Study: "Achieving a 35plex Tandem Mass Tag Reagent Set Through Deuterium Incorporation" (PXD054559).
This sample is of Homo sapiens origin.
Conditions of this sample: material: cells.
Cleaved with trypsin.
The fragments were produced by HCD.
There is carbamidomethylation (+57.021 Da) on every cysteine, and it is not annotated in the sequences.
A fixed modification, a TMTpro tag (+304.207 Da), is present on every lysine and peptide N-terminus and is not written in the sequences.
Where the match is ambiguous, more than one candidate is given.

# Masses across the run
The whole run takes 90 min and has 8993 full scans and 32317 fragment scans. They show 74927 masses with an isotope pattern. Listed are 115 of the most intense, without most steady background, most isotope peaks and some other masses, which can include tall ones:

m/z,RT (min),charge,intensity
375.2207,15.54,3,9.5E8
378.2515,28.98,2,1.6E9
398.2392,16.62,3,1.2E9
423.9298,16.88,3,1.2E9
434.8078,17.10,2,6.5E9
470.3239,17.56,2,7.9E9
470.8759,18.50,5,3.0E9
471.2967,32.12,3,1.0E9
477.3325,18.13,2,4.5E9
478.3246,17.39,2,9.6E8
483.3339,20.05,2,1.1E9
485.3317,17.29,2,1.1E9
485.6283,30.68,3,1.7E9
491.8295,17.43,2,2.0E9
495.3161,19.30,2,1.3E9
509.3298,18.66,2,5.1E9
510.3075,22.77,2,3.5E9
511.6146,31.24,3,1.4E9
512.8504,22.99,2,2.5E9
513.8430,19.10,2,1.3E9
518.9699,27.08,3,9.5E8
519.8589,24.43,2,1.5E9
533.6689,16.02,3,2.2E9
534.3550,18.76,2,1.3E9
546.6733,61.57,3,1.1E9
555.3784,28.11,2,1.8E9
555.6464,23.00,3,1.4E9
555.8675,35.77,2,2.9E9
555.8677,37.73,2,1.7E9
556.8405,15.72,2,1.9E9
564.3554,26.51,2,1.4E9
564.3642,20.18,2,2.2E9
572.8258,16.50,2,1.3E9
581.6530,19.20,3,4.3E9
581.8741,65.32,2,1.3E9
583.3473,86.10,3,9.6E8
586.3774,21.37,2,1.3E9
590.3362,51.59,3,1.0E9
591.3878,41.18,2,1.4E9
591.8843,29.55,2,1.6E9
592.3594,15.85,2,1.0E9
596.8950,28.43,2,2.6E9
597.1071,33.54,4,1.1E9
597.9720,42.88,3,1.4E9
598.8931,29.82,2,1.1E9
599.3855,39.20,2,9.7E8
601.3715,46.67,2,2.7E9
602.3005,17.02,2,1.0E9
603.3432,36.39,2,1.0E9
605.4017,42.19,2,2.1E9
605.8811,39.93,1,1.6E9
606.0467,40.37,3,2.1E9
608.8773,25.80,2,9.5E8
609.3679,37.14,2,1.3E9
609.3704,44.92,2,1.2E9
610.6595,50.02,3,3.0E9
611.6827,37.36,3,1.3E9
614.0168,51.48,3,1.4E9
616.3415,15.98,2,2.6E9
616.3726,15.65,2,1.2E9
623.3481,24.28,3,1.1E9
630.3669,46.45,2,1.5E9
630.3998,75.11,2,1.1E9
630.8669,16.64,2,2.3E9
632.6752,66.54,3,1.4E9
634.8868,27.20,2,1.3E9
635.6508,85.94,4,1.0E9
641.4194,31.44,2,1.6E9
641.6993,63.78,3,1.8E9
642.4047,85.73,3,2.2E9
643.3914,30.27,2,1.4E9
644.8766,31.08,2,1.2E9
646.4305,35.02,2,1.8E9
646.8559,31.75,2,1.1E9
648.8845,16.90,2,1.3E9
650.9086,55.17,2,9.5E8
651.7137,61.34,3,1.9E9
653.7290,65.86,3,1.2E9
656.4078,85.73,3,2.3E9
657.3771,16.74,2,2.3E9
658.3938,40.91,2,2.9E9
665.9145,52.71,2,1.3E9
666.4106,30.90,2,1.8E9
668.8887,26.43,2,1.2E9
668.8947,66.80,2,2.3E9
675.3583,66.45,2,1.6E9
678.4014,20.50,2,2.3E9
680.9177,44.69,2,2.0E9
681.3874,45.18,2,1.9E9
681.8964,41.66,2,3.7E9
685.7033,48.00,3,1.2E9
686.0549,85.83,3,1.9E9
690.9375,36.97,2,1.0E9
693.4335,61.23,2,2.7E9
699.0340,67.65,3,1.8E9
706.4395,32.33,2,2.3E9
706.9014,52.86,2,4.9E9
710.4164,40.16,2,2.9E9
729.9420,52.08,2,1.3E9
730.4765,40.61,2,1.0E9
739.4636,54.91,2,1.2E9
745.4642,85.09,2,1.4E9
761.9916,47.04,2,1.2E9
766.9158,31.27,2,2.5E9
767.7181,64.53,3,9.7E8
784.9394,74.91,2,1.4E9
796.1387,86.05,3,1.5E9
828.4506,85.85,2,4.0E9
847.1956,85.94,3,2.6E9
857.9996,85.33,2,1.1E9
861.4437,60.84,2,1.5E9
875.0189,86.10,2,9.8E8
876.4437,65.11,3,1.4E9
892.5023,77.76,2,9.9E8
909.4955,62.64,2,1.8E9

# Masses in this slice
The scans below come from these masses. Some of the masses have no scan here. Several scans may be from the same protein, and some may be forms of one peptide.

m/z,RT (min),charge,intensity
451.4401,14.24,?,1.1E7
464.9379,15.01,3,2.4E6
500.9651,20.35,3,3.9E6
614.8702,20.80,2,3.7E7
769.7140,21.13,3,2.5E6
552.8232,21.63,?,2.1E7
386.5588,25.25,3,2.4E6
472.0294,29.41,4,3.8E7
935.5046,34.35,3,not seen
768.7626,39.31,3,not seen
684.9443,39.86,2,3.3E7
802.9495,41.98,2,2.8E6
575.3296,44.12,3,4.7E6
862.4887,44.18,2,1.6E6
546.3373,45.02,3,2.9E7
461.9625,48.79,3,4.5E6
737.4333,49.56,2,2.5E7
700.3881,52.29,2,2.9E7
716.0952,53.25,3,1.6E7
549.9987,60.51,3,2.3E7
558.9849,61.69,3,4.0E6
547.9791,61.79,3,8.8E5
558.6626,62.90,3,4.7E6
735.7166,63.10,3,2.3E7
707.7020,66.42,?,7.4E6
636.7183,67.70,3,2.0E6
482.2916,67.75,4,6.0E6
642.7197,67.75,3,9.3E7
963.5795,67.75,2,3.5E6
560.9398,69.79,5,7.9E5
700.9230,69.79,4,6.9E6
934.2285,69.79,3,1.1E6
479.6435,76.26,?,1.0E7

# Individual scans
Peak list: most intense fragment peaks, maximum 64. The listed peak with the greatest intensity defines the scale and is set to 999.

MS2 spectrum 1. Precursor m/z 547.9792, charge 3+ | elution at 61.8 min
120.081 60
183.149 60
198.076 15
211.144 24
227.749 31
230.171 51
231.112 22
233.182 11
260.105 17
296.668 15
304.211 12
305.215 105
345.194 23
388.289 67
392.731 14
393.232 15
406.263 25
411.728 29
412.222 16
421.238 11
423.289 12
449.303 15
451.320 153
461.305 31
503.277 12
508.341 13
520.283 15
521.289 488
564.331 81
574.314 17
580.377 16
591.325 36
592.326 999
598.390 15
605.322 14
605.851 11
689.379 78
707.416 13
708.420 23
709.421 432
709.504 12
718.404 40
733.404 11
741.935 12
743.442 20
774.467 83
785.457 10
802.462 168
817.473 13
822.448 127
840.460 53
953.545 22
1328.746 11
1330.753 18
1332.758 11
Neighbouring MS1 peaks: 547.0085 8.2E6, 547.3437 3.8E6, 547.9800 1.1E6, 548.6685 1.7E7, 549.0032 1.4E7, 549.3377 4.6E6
Candidate: TDAPLMQ[Ammonia-loss]FK, 0.75
Peak assignments:
b3+: 592.33
b2+: 521.29
y3+: 709.42
b5+: 802.46
y1+: 451.32
y4-H2O+: 822.45
cleaved tag: 305.22
a5+: 774.47
a3+: 564.33
b4+: 689.38
imm F: 120.08
int. PL-CO: 183.15
y4+: 840.46
b1+: 406.26
int. PL: 211.14
y5+: 953.55
b3-H2O+: 574.31
y4-NH3++: 412.22
y2-H2O+: 580.38
y2+: 598.39
b2-H2O+: 503.28

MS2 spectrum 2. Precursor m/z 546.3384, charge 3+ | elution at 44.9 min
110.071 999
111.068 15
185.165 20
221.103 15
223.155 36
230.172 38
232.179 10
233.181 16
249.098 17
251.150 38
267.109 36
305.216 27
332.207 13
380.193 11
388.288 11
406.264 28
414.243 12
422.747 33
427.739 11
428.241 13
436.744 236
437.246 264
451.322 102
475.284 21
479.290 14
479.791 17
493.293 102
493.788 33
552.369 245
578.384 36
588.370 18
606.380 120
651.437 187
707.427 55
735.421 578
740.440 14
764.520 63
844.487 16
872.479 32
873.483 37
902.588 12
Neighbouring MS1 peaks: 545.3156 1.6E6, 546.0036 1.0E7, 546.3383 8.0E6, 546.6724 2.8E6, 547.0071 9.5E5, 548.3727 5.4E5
Candidate: TSLEHLVTK with an M+1 precursor, 0.99
Peak assignments:
imm H: 110.07
b4+: 735.42
b5++ M+1: 437.25
y2+: 552.37
b5++: 436.74
y3+: 651.44
b3+: 606.38
y1+: 451.32
b2+: 493.29
y4+: 764.52
a4+: 707.43
int. HL: 251.15
b5+ M+1: 873.48
a3+: 578.38
int. HL-CO: 223.16
int. EH: 267.11
b5+: 872.48
b1+: 406.26
cleaved tag: 305.22
b2-H2O+: 475.28
b3-H2O+: 588.37
int. EH-H2O: 249.10
a5+: 844.49
b5-H2O++ M+1: 428.24
b5-H2O++: 427.74
int. LEH: 380.19

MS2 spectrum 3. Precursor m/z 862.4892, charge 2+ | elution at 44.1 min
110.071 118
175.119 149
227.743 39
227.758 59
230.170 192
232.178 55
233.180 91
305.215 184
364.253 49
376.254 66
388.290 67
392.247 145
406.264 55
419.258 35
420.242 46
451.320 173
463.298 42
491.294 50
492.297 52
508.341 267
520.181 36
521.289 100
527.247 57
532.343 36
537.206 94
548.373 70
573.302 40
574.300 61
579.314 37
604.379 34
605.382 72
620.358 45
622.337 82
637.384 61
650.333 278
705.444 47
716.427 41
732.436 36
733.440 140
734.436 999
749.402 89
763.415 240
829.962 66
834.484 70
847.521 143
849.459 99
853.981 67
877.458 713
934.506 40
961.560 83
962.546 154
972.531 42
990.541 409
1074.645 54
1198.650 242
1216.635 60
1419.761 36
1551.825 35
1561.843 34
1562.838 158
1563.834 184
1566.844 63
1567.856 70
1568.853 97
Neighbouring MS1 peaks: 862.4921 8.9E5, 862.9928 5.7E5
Candidate: SEELNLPEGK, 0.99
Peak assignments:
y4+: 734.44
b5+: 877.46
b6+: 990.54
b3+: 650.33
y2+: 508.34
b4+: 763.42
cleaved tag: 305.22
y1+: 451.32
a6+: 962.55
b1+: 392.25
y5+: 847.52
b2+: 521.29
a5+: 849.46
y6+: 961.56
a3+: 622.34
prec-NH3++: 853.98
y3+: 637.38
b8+: 1216.64
y7+: 1074.65
a1+: 364.25
y3-NH3+: 620.36
b6-H2O+: 972.53
y4-H2O+: 716.43

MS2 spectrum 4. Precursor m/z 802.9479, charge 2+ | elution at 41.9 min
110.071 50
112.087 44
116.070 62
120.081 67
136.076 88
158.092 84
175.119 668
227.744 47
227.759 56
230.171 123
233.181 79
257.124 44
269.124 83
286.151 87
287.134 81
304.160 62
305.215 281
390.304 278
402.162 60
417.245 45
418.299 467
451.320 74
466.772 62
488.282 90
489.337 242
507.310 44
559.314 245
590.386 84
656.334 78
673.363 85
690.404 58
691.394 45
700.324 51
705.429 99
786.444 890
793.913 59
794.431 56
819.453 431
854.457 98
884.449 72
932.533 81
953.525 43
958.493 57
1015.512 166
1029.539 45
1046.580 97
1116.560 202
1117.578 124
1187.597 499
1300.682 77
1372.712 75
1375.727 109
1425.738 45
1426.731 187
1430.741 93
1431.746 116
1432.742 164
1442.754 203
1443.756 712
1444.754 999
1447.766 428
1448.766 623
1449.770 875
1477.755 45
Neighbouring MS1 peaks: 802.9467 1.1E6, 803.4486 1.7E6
Candidate: IATGGDINAAIER, 0.99
Peak assignments:
y7+: 786.44
y1+: 175.12
y12+: 1187.60
b1+: 418.30
b6+: 819.45
cleaved tag: 305.22
a1+: 390.30
y5+: 559.31
b2+: 489.34
y11+: 1116.56
y10+: 1015.51
b8+: 1046.58
y4+: 488.28
y2-H2O+: 286.15
y6+: 673.36
y1-NH3+: 158.09
b3+: 590.39
y2-NH3+: 287.13
b7+: 932.53
y6-NH3+: 656.33
y8-NH3+: 884.45
y2+: 304.16
y9+: 958.49
prec-NH3++: 794.43
y3+: 417.25
b8-NH3+: 1029.54
int. NAA: 257.12
imm R-NH3: 112.09

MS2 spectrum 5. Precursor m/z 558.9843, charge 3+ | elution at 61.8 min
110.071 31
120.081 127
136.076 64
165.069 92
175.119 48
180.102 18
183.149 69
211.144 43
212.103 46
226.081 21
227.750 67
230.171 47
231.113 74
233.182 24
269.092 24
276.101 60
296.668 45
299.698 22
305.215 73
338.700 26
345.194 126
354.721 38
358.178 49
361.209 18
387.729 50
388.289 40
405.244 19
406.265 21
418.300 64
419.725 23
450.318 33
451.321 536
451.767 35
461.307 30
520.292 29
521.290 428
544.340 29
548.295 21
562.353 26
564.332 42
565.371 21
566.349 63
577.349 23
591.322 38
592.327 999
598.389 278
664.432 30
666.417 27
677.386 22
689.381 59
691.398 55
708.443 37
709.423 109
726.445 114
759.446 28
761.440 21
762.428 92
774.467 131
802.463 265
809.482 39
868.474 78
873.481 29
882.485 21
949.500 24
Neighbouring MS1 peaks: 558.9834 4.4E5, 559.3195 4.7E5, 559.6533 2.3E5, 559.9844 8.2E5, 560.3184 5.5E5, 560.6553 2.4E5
Candidate: TDAPLM[Oxidation]QFK, 0.99
Peak assignments:
b3+: 592.33
y1+: 451.32
b2+: 521.29
y2+: 598.39
b5+: 802.46
a5+: 774.47
imm F: 120.08
y3+: 726.45
y3-NH3+: 709.42
cleaved tag: 305.22
int. PL-CO: 183.15
int. M[Oxidation]Q: 276.10
b4+: 689.38
int. PLM[Oxidation]: 358.18
int. PL: 211.14
a3+: 564.33
y4-CH4SO+: 809.48
y4+: 873.48
b6+: 949.50
y2++: 299.70
b1+: 406.27

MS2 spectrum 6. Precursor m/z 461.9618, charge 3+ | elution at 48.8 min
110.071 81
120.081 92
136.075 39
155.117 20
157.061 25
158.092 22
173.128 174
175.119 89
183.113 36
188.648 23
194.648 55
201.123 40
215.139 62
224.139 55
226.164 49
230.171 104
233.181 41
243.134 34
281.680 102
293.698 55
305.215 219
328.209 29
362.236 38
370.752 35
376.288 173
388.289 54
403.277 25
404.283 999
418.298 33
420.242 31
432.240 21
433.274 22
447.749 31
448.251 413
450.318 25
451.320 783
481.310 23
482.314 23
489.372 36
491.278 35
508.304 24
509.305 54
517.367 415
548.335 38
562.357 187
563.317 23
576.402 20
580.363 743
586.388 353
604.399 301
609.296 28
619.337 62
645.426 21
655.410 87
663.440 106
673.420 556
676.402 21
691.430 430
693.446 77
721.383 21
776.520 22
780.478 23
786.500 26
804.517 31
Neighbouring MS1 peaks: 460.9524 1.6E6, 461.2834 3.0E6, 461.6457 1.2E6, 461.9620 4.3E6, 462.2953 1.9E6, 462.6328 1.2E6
Candidate: VISSLEK, 0.99
Peak assignments:
b1+: 404.28
y1+: 451.32
y2+: 580.36
b4-H2O+: 673.42
b4+: 691.43
b2+: 517.37
b3-H2O+: 586.39
b3+: 604.40
cleaved tag: 305.22
y2-H2O+: 562.36
int. IS-CO: 173.13
a1+: 376.29
a4+: 663.44
y2-H2O++: 281.68
y3+: 693.45
int. LE-CO: 215.14
y1++: 226.16
int. IS: 201.12
a2+: 489.37
int. IS-H2O: 183.11
int. LE: 243.13
b5+: 804.52
b5-H2O+: 786.50
y4+: 780.48
a5+: 776.52
a3+: 576.40

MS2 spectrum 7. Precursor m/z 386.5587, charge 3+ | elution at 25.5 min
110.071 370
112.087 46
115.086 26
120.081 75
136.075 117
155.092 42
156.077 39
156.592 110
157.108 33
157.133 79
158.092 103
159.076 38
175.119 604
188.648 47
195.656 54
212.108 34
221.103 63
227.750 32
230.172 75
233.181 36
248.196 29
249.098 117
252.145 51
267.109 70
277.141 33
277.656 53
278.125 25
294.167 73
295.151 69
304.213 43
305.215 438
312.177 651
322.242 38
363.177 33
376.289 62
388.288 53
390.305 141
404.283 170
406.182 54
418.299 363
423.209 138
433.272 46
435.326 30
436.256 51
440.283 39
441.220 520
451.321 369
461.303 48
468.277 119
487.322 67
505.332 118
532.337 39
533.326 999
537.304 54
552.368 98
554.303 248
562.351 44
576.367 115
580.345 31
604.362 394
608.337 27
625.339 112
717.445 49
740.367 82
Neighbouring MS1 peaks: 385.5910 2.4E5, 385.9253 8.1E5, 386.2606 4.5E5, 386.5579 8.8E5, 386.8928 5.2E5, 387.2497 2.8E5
Candidate: LDALEHR, 0.99
Peak assignments:
b2+: 533.33
y2+: 312.18
y1+: 175.12
y3+: 441.22
cleaved tag: 305.22
b3+: 604.36
imm H: 110.07
b1+: 418.30
y4+: 554.30
a1+: 390.31
y3-H2O+: 423.21
a2+: 505.33
int. EH-H2O: 249.10
a3+: 576.37
y5+: 625.34
y2++: 156.59
y1-NH3+: 158.09
y6+: 740.37
y2-H2O+: 294.17
int. EH: 267.11
y2-NH3+: 295.15
y4++: 277.66
b4+: 717.45
imm R-NH3: 112.09
y3-H2O++: 212.11
y1-H2O+: 157.11

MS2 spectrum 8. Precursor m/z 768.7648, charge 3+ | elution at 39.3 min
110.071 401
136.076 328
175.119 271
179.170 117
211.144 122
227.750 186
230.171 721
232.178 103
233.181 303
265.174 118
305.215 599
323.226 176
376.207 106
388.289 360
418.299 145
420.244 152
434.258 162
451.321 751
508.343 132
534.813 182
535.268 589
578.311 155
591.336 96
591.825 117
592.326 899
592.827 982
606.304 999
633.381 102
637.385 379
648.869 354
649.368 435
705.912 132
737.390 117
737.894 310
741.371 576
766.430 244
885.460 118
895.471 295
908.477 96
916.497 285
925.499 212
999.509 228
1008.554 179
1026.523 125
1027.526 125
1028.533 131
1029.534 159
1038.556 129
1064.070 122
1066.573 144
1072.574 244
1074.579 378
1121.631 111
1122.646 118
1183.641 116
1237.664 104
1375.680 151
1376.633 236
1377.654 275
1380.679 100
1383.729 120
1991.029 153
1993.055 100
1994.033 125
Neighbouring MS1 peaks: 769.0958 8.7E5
Candidate: EKSDDILEEGEK, 0.99
Peak assignments:
b5++ M+1: 592.83
b5++: 592.33
y1+: 451.32
cleaved tag: 305.22
b6++ M+1: 649.37
y3+: 637.39
b6++: 648.87
y5+: 895.47
y4+: 766.43
b4++: 534.81
y6+: 1008.55
b1+: 434.26
b5+: 1183.64
y7+: 1121.63

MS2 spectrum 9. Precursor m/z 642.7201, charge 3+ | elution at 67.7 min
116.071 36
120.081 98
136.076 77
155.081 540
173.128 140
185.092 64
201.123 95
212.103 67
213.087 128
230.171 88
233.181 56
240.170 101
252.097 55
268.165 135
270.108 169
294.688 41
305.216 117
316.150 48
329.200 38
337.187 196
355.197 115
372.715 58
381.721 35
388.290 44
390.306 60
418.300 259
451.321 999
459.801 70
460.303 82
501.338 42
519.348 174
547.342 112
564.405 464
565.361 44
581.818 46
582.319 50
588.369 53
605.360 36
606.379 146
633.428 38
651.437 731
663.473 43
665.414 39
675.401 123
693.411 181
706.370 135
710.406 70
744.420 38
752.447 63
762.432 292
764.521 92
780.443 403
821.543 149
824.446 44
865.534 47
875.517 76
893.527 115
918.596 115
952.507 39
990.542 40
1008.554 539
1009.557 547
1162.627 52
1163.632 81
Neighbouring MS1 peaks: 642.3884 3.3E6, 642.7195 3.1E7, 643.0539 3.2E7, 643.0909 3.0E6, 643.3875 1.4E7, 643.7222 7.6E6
Candidate: LTSSSIDPGLSIK, 0.99
Peak assignments:
y1+: 451.32
y3+: 651.44
b7+ M+1: 1009.56
int. PG: 155.08
b7+: 1008.55
y2+: 564.41
b5+: 780.44
b5-H2O+: 762.43
b1+: 418.30
b4+: 693.41
b2+: 519.35
int. DPG: 270.11
y5+: 821.54
b3+: 606.38
int. SI-CO: 173.13
int. PGL: 268.17
int. DP: 213.09
b4-H2O+: 675.40
cleaved tag: 305.22
y6+: 918.60
int. PGLS: 355.20
b6+: 893.53
int. SI: 201.12
y4+: 764.52
y6++ M+1: 460.30
b6-H2O+: 875.52
y6++: 459.80
int. DP-CO: 185.09
a5+: 752.45
a1+: 390.31
b3-H2O+: 588.37
b9+: 1162.63
int. SID: 316.15
a6+: 865.53
b2-H2O+: 501.34
b7-H2O+: 990.54
a4+: 665.41
y3-H2O+: 633.43

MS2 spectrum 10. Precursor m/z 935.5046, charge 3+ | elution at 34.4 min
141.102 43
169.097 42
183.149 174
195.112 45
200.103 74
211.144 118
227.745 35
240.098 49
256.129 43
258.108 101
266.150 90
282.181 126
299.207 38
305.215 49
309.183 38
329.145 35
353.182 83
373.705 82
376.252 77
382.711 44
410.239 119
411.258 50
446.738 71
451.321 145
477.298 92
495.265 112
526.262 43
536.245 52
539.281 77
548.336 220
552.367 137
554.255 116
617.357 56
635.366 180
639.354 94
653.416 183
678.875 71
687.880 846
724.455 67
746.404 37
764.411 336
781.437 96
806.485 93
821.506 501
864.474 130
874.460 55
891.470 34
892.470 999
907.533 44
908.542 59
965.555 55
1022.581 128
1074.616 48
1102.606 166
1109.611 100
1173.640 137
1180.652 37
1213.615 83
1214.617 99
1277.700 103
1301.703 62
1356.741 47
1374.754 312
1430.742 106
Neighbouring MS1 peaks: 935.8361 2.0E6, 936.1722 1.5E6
Candidate: ATASEQPLAQEPPASGGSPATTK, 0.99
Peak assignments:
b6+: 892.47
y12++: 687.88
y5+: 821.51
b5+: 764.41
y12+: 1374.75
b3+: 548.34
y3+: 653.42
b4+: 635.37
int. PL-CO: 183.15
b8+: 1102.61
y1+: 451.32
y2+: 552.37
b9+: 1173.64
a6+: 864.47
y8+: 1022.58
int. PLA: 282.18
int. QPLA: 410.24
int. PL: 211.14
b11+: 1430.74
y11+: 1277.70
int. EQ: 258.11
y9+: 1109.61
y11++: 639.35
b2+: 477.30
int. PPA: 266.15
int. PPAS: 353.18
int. PLAQE: 539.28
b1+: 376.25
int. AQ: 200.10
y12-H2O++: 678.88
y4+: 724.46
b10+: 1301.70
y6+: 908.54
b4-H2O+: 617.36
y7+: 965.56
b6-H2O+: 874.46
y5++: 411.26
int. EQ-H2O: 240.10
cleaved tag: 305.22
a8+: 1074.62
y12-H2O+: 1356.74
int. PP: 195.11
int. PA-CO: 141.10
int. PAS: 256.13
int. PA: 169.10
b5-H2O+: 746.40
y10+: 1180.65
int. AQE: 329.15

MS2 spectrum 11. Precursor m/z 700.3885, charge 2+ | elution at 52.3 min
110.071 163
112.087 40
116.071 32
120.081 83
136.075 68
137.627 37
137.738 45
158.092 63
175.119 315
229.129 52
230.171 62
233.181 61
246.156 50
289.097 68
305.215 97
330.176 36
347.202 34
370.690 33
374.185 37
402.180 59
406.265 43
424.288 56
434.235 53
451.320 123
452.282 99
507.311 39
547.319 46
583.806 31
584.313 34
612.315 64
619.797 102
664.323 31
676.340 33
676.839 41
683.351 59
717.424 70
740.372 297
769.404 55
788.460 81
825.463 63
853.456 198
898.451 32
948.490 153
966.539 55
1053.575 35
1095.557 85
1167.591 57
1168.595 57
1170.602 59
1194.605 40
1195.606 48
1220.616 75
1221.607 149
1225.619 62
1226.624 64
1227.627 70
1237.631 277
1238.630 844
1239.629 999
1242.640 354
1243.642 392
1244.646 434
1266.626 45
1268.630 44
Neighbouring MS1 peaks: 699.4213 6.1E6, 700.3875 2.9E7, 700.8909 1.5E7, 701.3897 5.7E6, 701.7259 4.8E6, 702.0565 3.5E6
Candidate: FCAGILSTAR, 0.99
Peak assignments:
y1+: 175.12
b4+: 740.37
b5+: 853.46
y9+: 948.49
b1+: 452.28
cleaved tag: 305.22
imm F: 120.08
y8+: 788.46
y7+: 717.42
int. CAG: 289.10
b2+: 612.32
y1-NH3+: 158.09
a5+: 825.46
int. CAGI: 402.18
b3+: 683.35
a1+: 424.29
b6+: 966.54
y4+: 434.24
y2-NH3+: 229.13
y2+: 246.16
y5+: 547.32
imm R-NH3: 112.09
y3-NH3+: 330.18
b7+: 1053.58
a2+: 584.31
y3+: 347.20

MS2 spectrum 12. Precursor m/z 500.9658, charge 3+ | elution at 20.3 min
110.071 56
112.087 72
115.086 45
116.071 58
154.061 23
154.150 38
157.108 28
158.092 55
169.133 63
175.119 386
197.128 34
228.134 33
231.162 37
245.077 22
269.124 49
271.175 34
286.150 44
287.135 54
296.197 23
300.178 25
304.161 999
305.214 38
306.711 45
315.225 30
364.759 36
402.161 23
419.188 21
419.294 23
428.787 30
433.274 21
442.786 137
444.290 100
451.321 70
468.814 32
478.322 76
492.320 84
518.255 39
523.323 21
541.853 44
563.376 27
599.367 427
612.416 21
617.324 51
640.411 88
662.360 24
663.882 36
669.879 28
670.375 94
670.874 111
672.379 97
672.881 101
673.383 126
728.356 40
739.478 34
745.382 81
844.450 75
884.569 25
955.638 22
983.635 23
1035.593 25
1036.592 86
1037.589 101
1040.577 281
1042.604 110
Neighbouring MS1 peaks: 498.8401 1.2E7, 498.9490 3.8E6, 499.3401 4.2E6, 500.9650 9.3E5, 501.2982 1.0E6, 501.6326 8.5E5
Candidate: RPVVQVVDER, 0.99
Peak assignments:
y2+: 304.16
b8++: 599.37
y1+: 175.12
y9+: 1040.58
b5++: 442.79
b3-NH3+: 640.41
b6++: 492.32
y6+: 745.38
y7+: 844.45
imm R-NH3: 112.09
int. PV-CO: 169.13
y1-NH3+: 158.09
y2-NH3+: 287.14
y5+: 617.32
b7++: 541.85
y2-H2O+: 286.15
y6-NH3+: 728.36
y4+: 518.26
cleaved tag: 305.21
b1++: 231.16
b9++: 663.88
b2-NH3++: 271.18
b4-NH3+: 739.48
int. PV: 197.13
int. VQ: 228.13
y1-H2O+: 157.11
b5+: 884.57
y3-NH3+: 402.16
int. PVV: 296.20
b6+: 983.64
int. DE: 245.08
a6+: 955.64
y3+: 419.19
int. PVVQV: 523.32

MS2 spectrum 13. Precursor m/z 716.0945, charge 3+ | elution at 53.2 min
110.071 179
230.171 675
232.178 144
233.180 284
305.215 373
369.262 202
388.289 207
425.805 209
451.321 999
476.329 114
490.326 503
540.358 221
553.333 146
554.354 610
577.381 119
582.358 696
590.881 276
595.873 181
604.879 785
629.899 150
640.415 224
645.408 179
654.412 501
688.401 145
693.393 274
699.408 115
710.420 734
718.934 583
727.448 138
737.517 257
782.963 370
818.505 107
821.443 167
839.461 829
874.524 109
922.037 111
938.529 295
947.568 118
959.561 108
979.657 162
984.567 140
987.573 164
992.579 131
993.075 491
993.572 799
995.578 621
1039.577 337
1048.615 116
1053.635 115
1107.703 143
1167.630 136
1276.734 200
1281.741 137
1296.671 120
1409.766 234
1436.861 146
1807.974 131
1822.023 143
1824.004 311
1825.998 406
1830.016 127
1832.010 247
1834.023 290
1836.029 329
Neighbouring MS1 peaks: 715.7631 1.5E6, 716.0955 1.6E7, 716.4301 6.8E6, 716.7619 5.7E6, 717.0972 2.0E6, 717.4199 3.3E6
Candidate: KLEQTVEQMK, 0.99
Peak assignments:
y1+: 451.32
y4+: 839.46
b5++: 604.88
y3+: 710.42
y2+: 582.36
b4++: 554.35
b7++: 718.93
b3++: 490.33
b6++: 654.41
cleaved tag: 305.22
b8++: 782.96
y6+: 1039.58
y5+: 938.53
y3-NH3+: 693.39
b1+: 737.52
y9+: 1409.77
b2++: 425.81
b1++: 369.26
b5-H2O++: 595.87
b6-H2O++: 645.41
b7+: 1436.86
b4+: 1107.70
y7+: 1167.63
y8+: 1296.67

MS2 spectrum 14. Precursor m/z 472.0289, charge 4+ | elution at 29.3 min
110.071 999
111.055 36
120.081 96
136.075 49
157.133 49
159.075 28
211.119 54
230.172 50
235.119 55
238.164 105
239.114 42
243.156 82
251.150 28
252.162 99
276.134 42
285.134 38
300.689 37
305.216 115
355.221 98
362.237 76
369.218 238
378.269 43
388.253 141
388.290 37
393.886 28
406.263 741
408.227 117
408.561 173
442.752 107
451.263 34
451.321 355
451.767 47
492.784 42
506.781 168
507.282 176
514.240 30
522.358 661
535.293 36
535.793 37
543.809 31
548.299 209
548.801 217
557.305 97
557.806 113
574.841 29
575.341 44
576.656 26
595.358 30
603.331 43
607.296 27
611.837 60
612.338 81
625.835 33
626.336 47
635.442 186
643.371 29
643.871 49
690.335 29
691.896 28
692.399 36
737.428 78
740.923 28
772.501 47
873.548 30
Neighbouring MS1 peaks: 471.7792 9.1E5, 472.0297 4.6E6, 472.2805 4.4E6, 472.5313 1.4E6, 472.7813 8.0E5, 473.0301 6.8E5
Candidate: TPPHFQTHLAK, 0.99
Peak assignments:
imm H: 110.07
b1+: 406.26
y2+: 522.36
y1+: 451.32
b4++: 369.22
b7-H2O++ M+1: 548.80
b7-H2O++: 548.30
y3+: 635.44
b6++ M+1: 507.28
b6++: 506.78
cleaved tag: 305.22
b7++ M+1: 557.81
b5++: 442.75
b7++: 557.31
imm F: 120.08
b4+: 737.43
int. PH: 235.12
int. TH-CO: 211.12
y4+: 772.50
b8++ M+1: 626.34
a1+: 378.27
int. FQ: 276.13
int. TH: 239.11
int. HF: 285.13
y9++ M+1: 692.40
b8++: 625.84
y5+: 873.55
int. HFQT: 514.24
y7++: 574.84
y8++: 643.37
y9++: 691.90
int. HL: 251.15
int. PPHFQ: 607.30

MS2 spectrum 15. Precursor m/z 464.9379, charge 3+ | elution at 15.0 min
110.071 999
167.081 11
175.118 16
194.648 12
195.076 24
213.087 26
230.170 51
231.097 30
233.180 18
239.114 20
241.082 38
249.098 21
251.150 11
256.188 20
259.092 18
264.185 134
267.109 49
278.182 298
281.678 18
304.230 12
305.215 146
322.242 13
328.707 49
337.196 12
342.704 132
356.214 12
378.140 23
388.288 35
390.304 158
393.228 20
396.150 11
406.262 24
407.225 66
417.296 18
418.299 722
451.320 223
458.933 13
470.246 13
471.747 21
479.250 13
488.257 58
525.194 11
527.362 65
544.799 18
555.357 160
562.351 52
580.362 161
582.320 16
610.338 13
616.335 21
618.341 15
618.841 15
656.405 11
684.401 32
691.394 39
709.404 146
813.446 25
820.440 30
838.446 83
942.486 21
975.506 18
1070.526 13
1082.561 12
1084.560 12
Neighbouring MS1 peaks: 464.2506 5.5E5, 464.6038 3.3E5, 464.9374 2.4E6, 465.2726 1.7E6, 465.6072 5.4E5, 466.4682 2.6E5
Candidate: GPAPGEEK, 0.90
Peak assignments:
y1+: 451.32
y2+: 580.36
cleaved tag: 305.22
y3+: 709.40
y2-H2O+: 562.35
y3-H2O+: 691.39
b5+: 684.40
b6+: 813.45
b7+: 942.49
y2-H2O++: 281.68
prec-H2O+++: 458.93
a5+: 656.41

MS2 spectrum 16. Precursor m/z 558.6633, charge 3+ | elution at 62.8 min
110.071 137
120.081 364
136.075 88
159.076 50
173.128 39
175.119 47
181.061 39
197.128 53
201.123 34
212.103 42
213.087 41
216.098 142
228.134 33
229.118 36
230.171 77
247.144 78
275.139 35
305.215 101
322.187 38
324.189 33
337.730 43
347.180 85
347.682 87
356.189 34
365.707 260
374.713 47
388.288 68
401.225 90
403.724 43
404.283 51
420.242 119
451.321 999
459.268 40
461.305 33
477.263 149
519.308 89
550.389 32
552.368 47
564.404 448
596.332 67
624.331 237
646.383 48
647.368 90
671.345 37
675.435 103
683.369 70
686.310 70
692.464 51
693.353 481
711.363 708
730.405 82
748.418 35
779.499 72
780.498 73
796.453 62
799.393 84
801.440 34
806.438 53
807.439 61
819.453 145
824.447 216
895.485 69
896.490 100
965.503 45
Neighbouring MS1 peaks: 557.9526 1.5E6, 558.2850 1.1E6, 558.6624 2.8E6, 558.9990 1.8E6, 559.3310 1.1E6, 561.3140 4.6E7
Candidate: DGFSLASQLK, 0.99
Peak assignments:
y1+: 451.32
b4+: 711.36
b4-H2O+: 693.35
y2+: 564.40
imm F: 120.08
b3+: 624.33
b5+: 824.45
b2+: 477.26
int. SQ: 216.10
b1+: 420.24
y3-NH3+: 675.44
cleaved tag: 305.22
y4+ M+1: 780.50
y4+: 779.50
a4+: 683.37
b6+: 895.49
a3+: 596.33
a5+: 796.45
b5-H2O+: 806.44
y3+: 692.46
int. AS: 159.08
int. SL-CO: 173.13
int. SL: 201.12

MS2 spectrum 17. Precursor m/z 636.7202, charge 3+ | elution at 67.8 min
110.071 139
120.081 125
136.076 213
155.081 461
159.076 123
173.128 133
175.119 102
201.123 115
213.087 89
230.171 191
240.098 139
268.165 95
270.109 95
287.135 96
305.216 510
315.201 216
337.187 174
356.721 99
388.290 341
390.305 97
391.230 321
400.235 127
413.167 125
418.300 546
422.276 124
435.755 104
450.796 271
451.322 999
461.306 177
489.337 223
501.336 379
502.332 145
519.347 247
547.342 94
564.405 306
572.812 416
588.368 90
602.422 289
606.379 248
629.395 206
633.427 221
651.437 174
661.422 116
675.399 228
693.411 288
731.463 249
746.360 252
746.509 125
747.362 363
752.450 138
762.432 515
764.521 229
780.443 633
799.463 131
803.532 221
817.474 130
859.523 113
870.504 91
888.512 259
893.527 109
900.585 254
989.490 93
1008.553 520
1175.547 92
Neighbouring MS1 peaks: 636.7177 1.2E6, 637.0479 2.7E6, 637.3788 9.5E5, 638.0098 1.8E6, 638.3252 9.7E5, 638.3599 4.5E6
Candidate: no reliable match

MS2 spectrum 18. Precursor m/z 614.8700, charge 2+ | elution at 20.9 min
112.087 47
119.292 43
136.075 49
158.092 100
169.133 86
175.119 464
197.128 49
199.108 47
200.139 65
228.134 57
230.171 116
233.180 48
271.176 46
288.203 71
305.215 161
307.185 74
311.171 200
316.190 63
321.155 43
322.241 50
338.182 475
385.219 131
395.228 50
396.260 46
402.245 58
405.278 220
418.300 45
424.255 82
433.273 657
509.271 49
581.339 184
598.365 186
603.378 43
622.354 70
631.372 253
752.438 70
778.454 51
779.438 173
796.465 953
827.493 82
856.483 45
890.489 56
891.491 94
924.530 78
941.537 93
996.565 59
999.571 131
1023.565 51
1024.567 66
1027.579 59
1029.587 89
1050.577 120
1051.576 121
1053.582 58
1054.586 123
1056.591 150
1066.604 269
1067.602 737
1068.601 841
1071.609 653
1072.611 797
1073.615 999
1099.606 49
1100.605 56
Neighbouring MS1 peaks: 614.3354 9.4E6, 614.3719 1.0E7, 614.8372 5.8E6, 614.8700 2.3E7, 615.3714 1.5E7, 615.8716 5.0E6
Candidate: QPTPVNIR, 0.99
Peak assignments:
y7+: 796.47
b1+: 433.27
y1+: 175.12
b3+: 631.37
a1+: 405.28
int. PVN: 311.17
y5+: 598.37
y5-NH3+: 581.34
y7-NH3+: 779.44
cleaved tag: 305.22
y3-NH3+: 385.22
y1-NH3+: 158.09
b6+: 941.54
int. PVNI: 424.26
b5+: 827.49
y2+: 288.20
int. PTPVNI: 622.35
y3+: 402.25
y7-H2O+: 778.45
int. PTPV: 395.23
int. PTPVN: 509.27
imm R-NH3: 112.09
y2-NH3+: 271.18
a3+: 603.38

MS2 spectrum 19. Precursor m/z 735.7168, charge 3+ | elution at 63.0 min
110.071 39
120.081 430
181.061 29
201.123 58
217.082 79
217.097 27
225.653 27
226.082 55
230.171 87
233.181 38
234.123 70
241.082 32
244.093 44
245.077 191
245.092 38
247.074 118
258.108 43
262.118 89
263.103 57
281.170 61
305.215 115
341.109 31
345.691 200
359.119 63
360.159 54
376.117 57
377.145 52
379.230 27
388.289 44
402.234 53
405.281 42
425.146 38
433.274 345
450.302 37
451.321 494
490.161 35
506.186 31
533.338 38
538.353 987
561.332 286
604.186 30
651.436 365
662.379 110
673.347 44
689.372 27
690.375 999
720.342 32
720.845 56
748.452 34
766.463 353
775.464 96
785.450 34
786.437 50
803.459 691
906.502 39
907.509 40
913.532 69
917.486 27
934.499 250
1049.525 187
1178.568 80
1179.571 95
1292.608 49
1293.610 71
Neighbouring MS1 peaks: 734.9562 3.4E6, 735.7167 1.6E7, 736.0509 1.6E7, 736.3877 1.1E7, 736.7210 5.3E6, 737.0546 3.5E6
Candidate: QQELMDENFDLSK, 0.99
Peak assignments:
b3+: 690.38
y2+: 538.35
b4+: 803.46
y1+: 451.32
imm F: 120.08
y3+: 651.44
y4+: 766.46
b1+: 433.27
b2+: 561.33
b5+: 934.50
int. DE: 245.08
b6+: 1049.53
int. MD: 247.07
cleaved tag: 305.22
a3+: 662.38
a4+: 775.46
b7+ M+1: 1179.57
int. NF: 262.12
b7+: 1178.57
int. DE-CO: 217.08
b8+ M+1: 1293.61
int. NF-CO: 234.12
y5+: 913.53
int. DEN: 359.12
int. LS: 201.12
int. MDE: 376.12
int. FD: 263.10
int. EN-H2O: 226.08
int. LMD: 360.16
int. NFD: 377.15
b4-NH3+: 786.44
b8+: 1292.61
int. EN: 244.09
b3-NH3+: 673.35
int. QE: 258.11
a1+: 405.28
a5+ M+1: 907.51
a5+: 906.50
a2+: 533.34
int. MDEN: 490.16
b4-H2O+: 785.45
y4-H2O+: 748.45
int. DENF: 506.19
int. DEN-H2O: 341.11

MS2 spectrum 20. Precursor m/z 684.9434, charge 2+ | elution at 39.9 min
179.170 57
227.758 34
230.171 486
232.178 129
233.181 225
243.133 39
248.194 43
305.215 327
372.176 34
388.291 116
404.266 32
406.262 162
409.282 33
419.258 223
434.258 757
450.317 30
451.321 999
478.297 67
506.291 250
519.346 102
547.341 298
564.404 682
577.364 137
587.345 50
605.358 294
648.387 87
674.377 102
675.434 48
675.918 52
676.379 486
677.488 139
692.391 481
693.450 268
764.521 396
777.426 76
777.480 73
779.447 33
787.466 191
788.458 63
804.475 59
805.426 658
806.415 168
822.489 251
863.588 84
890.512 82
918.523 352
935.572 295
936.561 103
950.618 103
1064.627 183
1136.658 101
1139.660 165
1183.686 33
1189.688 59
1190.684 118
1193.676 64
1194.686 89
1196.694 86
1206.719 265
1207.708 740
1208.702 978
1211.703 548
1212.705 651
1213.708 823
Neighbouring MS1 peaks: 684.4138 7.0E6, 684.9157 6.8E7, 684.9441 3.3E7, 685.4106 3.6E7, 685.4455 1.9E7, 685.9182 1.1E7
Candidate: NSVSLLK, 0.45; else NSVSIIK, 0.40
Peak assignments (top candidate):
y1+: 451.32
y2+: 564.40
b4+: 692.39
y4+: 764.52
cleaved tag: 305.22
b3+: 605.36
b2+: 506.29
b1+: 419.26
b5-H2O+: 787.47
y3+: 677.49
a3+: 577.36
y6+: 950.62
b4-H2O+: 674.38
y5+: 863.59
a2+: 478.30
b3-H2O+: 587.35

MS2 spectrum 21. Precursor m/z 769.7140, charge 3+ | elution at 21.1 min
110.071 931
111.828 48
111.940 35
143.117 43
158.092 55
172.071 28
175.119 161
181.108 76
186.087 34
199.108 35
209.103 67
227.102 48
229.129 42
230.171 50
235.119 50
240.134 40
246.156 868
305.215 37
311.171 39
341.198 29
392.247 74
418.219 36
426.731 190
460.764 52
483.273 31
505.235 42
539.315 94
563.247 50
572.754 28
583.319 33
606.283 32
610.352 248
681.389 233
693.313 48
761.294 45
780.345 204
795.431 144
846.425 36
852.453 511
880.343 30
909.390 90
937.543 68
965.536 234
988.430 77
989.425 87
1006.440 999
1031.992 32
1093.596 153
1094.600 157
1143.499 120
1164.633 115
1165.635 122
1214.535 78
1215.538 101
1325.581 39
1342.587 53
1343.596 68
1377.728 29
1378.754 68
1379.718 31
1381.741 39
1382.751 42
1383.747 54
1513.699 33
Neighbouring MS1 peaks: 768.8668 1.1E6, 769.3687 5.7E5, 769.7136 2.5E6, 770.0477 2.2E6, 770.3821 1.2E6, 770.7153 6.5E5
Candidate: SFAANGIQAHPESSTGSDAR, 0.99
Peak assignments:
y10+: 1006.44
imm H: 110.07
y2+: 246.16
b6+: 852.45
b3+: 610.35
b7+: 965.54
b4+: 681.39
y8+: 780.35
y1+: 175.12
b8+ M+1: 1094.60
b8+: 1093.60
b5+: 795.43
b9+ M+1: 1165.64
y11+: 1143.50
b9+: 1164.63
y12+ M+1: 1215.54
b2+: 539.32
y9+: 909.39
y10-NH3+: 989.43
y12+: 1214.54
y10-H2O+: 988.43
int. AH-CO: 181.11
b1+: 392.25
a7+: 937.54
y13+ M+1: 1343.60
int. AH: 209.10
y1-NH3+: 158.09
y13+: 1342.59
int. HP: 235.12
y11-H2O++: 563.25
y7+: 693.31
int. PE: 227.10
y5+: 505.24
y2-NH3+: 229.13
y13-NH3+: 1325.58
cleaved tag: 305.22
int. PE-CO: 199.11
int. AN: 186.09
y6+: 606.28
int. NG: 172.07

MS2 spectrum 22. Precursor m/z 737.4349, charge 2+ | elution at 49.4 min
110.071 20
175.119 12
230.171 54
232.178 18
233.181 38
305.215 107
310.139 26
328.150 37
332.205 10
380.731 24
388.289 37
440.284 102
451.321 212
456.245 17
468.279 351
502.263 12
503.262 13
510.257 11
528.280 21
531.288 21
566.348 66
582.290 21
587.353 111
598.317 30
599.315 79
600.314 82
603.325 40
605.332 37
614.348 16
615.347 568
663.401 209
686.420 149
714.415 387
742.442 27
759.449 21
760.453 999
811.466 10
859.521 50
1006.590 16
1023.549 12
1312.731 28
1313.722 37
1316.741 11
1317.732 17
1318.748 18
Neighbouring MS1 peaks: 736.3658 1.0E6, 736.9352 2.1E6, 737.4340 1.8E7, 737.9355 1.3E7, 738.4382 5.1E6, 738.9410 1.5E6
Candidate: YFVPPDK, 0.99
Peak assignments:
y4+: 760.45
b2+: 615.35
b3+: 714.42
b1+: 468.28
y1+: 451.32
y3+: 663.40
a3+: 686.42
a2+: 587.35
cleaved tag: 305.22
a1+: 440.28
y2+: 566.35
y5+: 859.52
y4-H2O+: 742.44
int. PPD: 310.14
y4++: 380.73
y6+: 1006.59
b6+: 1023.55
b4+: 811.47

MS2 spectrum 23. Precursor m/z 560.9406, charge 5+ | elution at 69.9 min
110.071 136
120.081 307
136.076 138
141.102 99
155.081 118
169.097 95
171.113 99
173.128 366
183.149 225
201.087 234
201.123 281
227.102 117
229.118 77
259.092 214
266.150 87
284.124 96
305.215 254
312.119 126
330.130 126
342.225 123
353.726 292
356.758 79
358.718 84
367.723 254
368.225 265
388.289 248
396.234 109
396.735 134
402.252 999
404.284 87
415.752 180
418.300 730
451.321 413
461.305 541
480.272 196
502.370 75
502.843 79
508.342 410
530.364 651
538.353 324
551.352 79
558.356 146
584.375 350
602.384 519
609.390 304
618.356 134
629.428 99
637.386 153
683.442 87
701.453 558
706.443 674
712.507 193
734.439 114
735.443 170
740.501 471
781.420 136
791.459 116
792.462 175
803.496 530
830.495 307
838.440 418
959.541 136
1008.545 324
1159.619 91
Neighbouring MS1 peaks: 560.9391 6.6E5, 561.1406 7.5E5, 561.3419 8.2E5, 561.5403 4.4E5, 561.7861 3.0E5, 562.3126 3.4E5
Candidate: LPSVEEAEVPKPLPPASK, 0.99
Peak assignments:
y5++: 402.25
b1+: 418.30
y4+: 706.44
int. PK: 530.36
b4+: 701.45
y5+: 803.50
b3+: 602.38
int. PKPL: 740.50
y1+: 451.32
b3-H2O+: 584.38
y2+: 538.35
b5+: 830.50
y3+: 609.39
y4++: 353.73
int. VE-CO: 201.12
cleaved tag: 305.22
int. EA: 201.09
int. EE: 259.09
b6+: 959.54
int. EEA: 330.13
int. EEA-H2O: 312.12
int. PA-CO: 141.10
int. VPK: 629.43
int. PA: 169.10
b8+: 1159.62
int. PPA: 266.15
b4-H2O+: 683.44
int. VE: 229.12
int. PK-CO: 502.37

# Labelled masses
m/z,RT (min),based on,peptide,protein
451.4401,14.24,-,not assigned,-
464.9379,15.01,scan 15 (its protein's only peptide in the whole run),GPAPGEEK,ZNF263 (rests on one peptide)
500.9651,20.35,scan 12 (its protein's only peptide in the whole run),RPVVQVVDER,KIF18B (rests on one peptide)
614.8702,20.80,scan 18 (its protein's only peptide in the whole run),QPTPVNIR,CHTOP (rests on one peptide)
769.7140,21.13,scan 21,SFAANGIQAHPESSTGSDAR,DNTTIP2
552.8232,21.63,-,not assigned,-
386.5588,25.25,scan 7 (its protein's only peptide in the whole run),LDALEHR,MICALL1 (rests on one peptide)
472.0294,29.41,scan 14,TPPHFQTHLAK,KIF15
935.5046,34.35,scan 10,ATASEQPLAQEPPASGGSPATTK,LAD1
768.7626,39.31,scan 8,EKSDDILEEGEK,TRMT1L
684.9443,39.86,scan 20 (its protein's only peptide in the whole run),NSVSLLK (I or L uncertain),YLPM1 (or a close relative) (rests on one peptide)
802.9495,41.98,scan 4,IATGGDINAAIER,UBQLN1 (or a close relative)
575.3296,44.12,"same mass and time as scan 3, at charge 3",SEELNLPEGK,MYO18A
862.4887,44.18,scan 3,SEELNLPEGK,MYO18A
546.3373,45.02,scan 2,TSLEHLVTK with an M+1 precursor,KIF15
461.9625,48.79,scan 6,VISSLEK,KIF15 (or a close relative)
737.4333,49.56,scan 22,YFVPPDK,PDPR
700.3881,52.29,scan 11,FCAGILSTAR,PDPR
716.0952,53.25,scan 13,KLEQTVEQMK,CALCOCO2
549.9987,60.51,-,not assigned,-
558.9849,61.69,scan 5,TDAPLM[Oxidation]QFK,TRMT1L
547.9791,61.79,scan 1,TDAPLMQ[Ammonia-loss]FK (uncertain),"TRMT1L, if the peptide is right"
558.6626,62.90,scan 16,DGFSLASQLK,MYO18A
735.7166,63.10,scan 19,QQELMDENFDLSK,CALCOCO2
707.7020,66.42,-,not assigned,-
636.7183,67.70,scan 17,not assigned,-
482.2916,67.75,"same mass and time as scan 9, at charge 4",LTSSSIDPGLSIK,DNTTIP2
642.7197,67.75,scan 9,LTSSSIDPGLSIK,DNTTIP2
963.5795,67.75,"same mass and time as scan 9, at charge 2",LTSSSIDPGLSIK,DNTTIP2
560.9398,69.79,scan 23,LPSVEEAEVPKPLPPASK,LAD1
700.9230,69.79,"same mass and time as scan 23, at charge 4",LPSVEEAEVPKPLPPASK,LAD1
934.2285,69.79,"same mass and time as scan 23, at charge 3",LPSVEEAEVPKPLPPASK,LAD1
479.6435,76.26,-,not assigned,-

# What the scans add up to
- Scans 2, 6 and 14: 3 peptides of Kinesin-like protein KIF15 (KIF15, Q9NS87). These scans cover residues 969-975, 1144-1154 and 1171-1179 of its 1388 residues. 1 of the peptides could also come from a close relative.
- Scans 3 and 16: 2 peptides of Unconventional myosin-XVIIIa (MYO18A, Q92614). These scans cover residues 358-377 of its 2054 residues.
- Scans 5 and 8: 2 peptides of tRNA (guanine(27)-N(2))-dimethyltransferase (TRMT1L, Q7Z2T5). These scans cover residues 335-346 and 677-685 of its 733 residues. Scan 1 may belong here too.
- Scans 9 and 21: 2 peptides of Deoxynucleotidyltransferase terminal-interacting protein 2 (DNTTIP2, Q5QJE6). These scans cover residues 25-44 and 559-571 of its 756 residues.
- Scans 10 and 23: 2 peptides of Ladinin-1 (LAD1, O00515). These scans cover residues 62-79 and 284-306 of its 517 residues.
- Scans 11 and 22: 2 peptides of Pyruvate dehydrogenase phosphatase regulatory subunit, mitochondrial (PDPR, Q8NCN5). These scans cover residues 84-93 and 484-490 of its 879 residues.
- Scans 13 and 19: 2 peptides of Calcium-binding and coiled-coil domain-containing protein 2 (CALCOCO2, Q13137). These scans cover residues 281-290 and 300-312 of its 446 residues.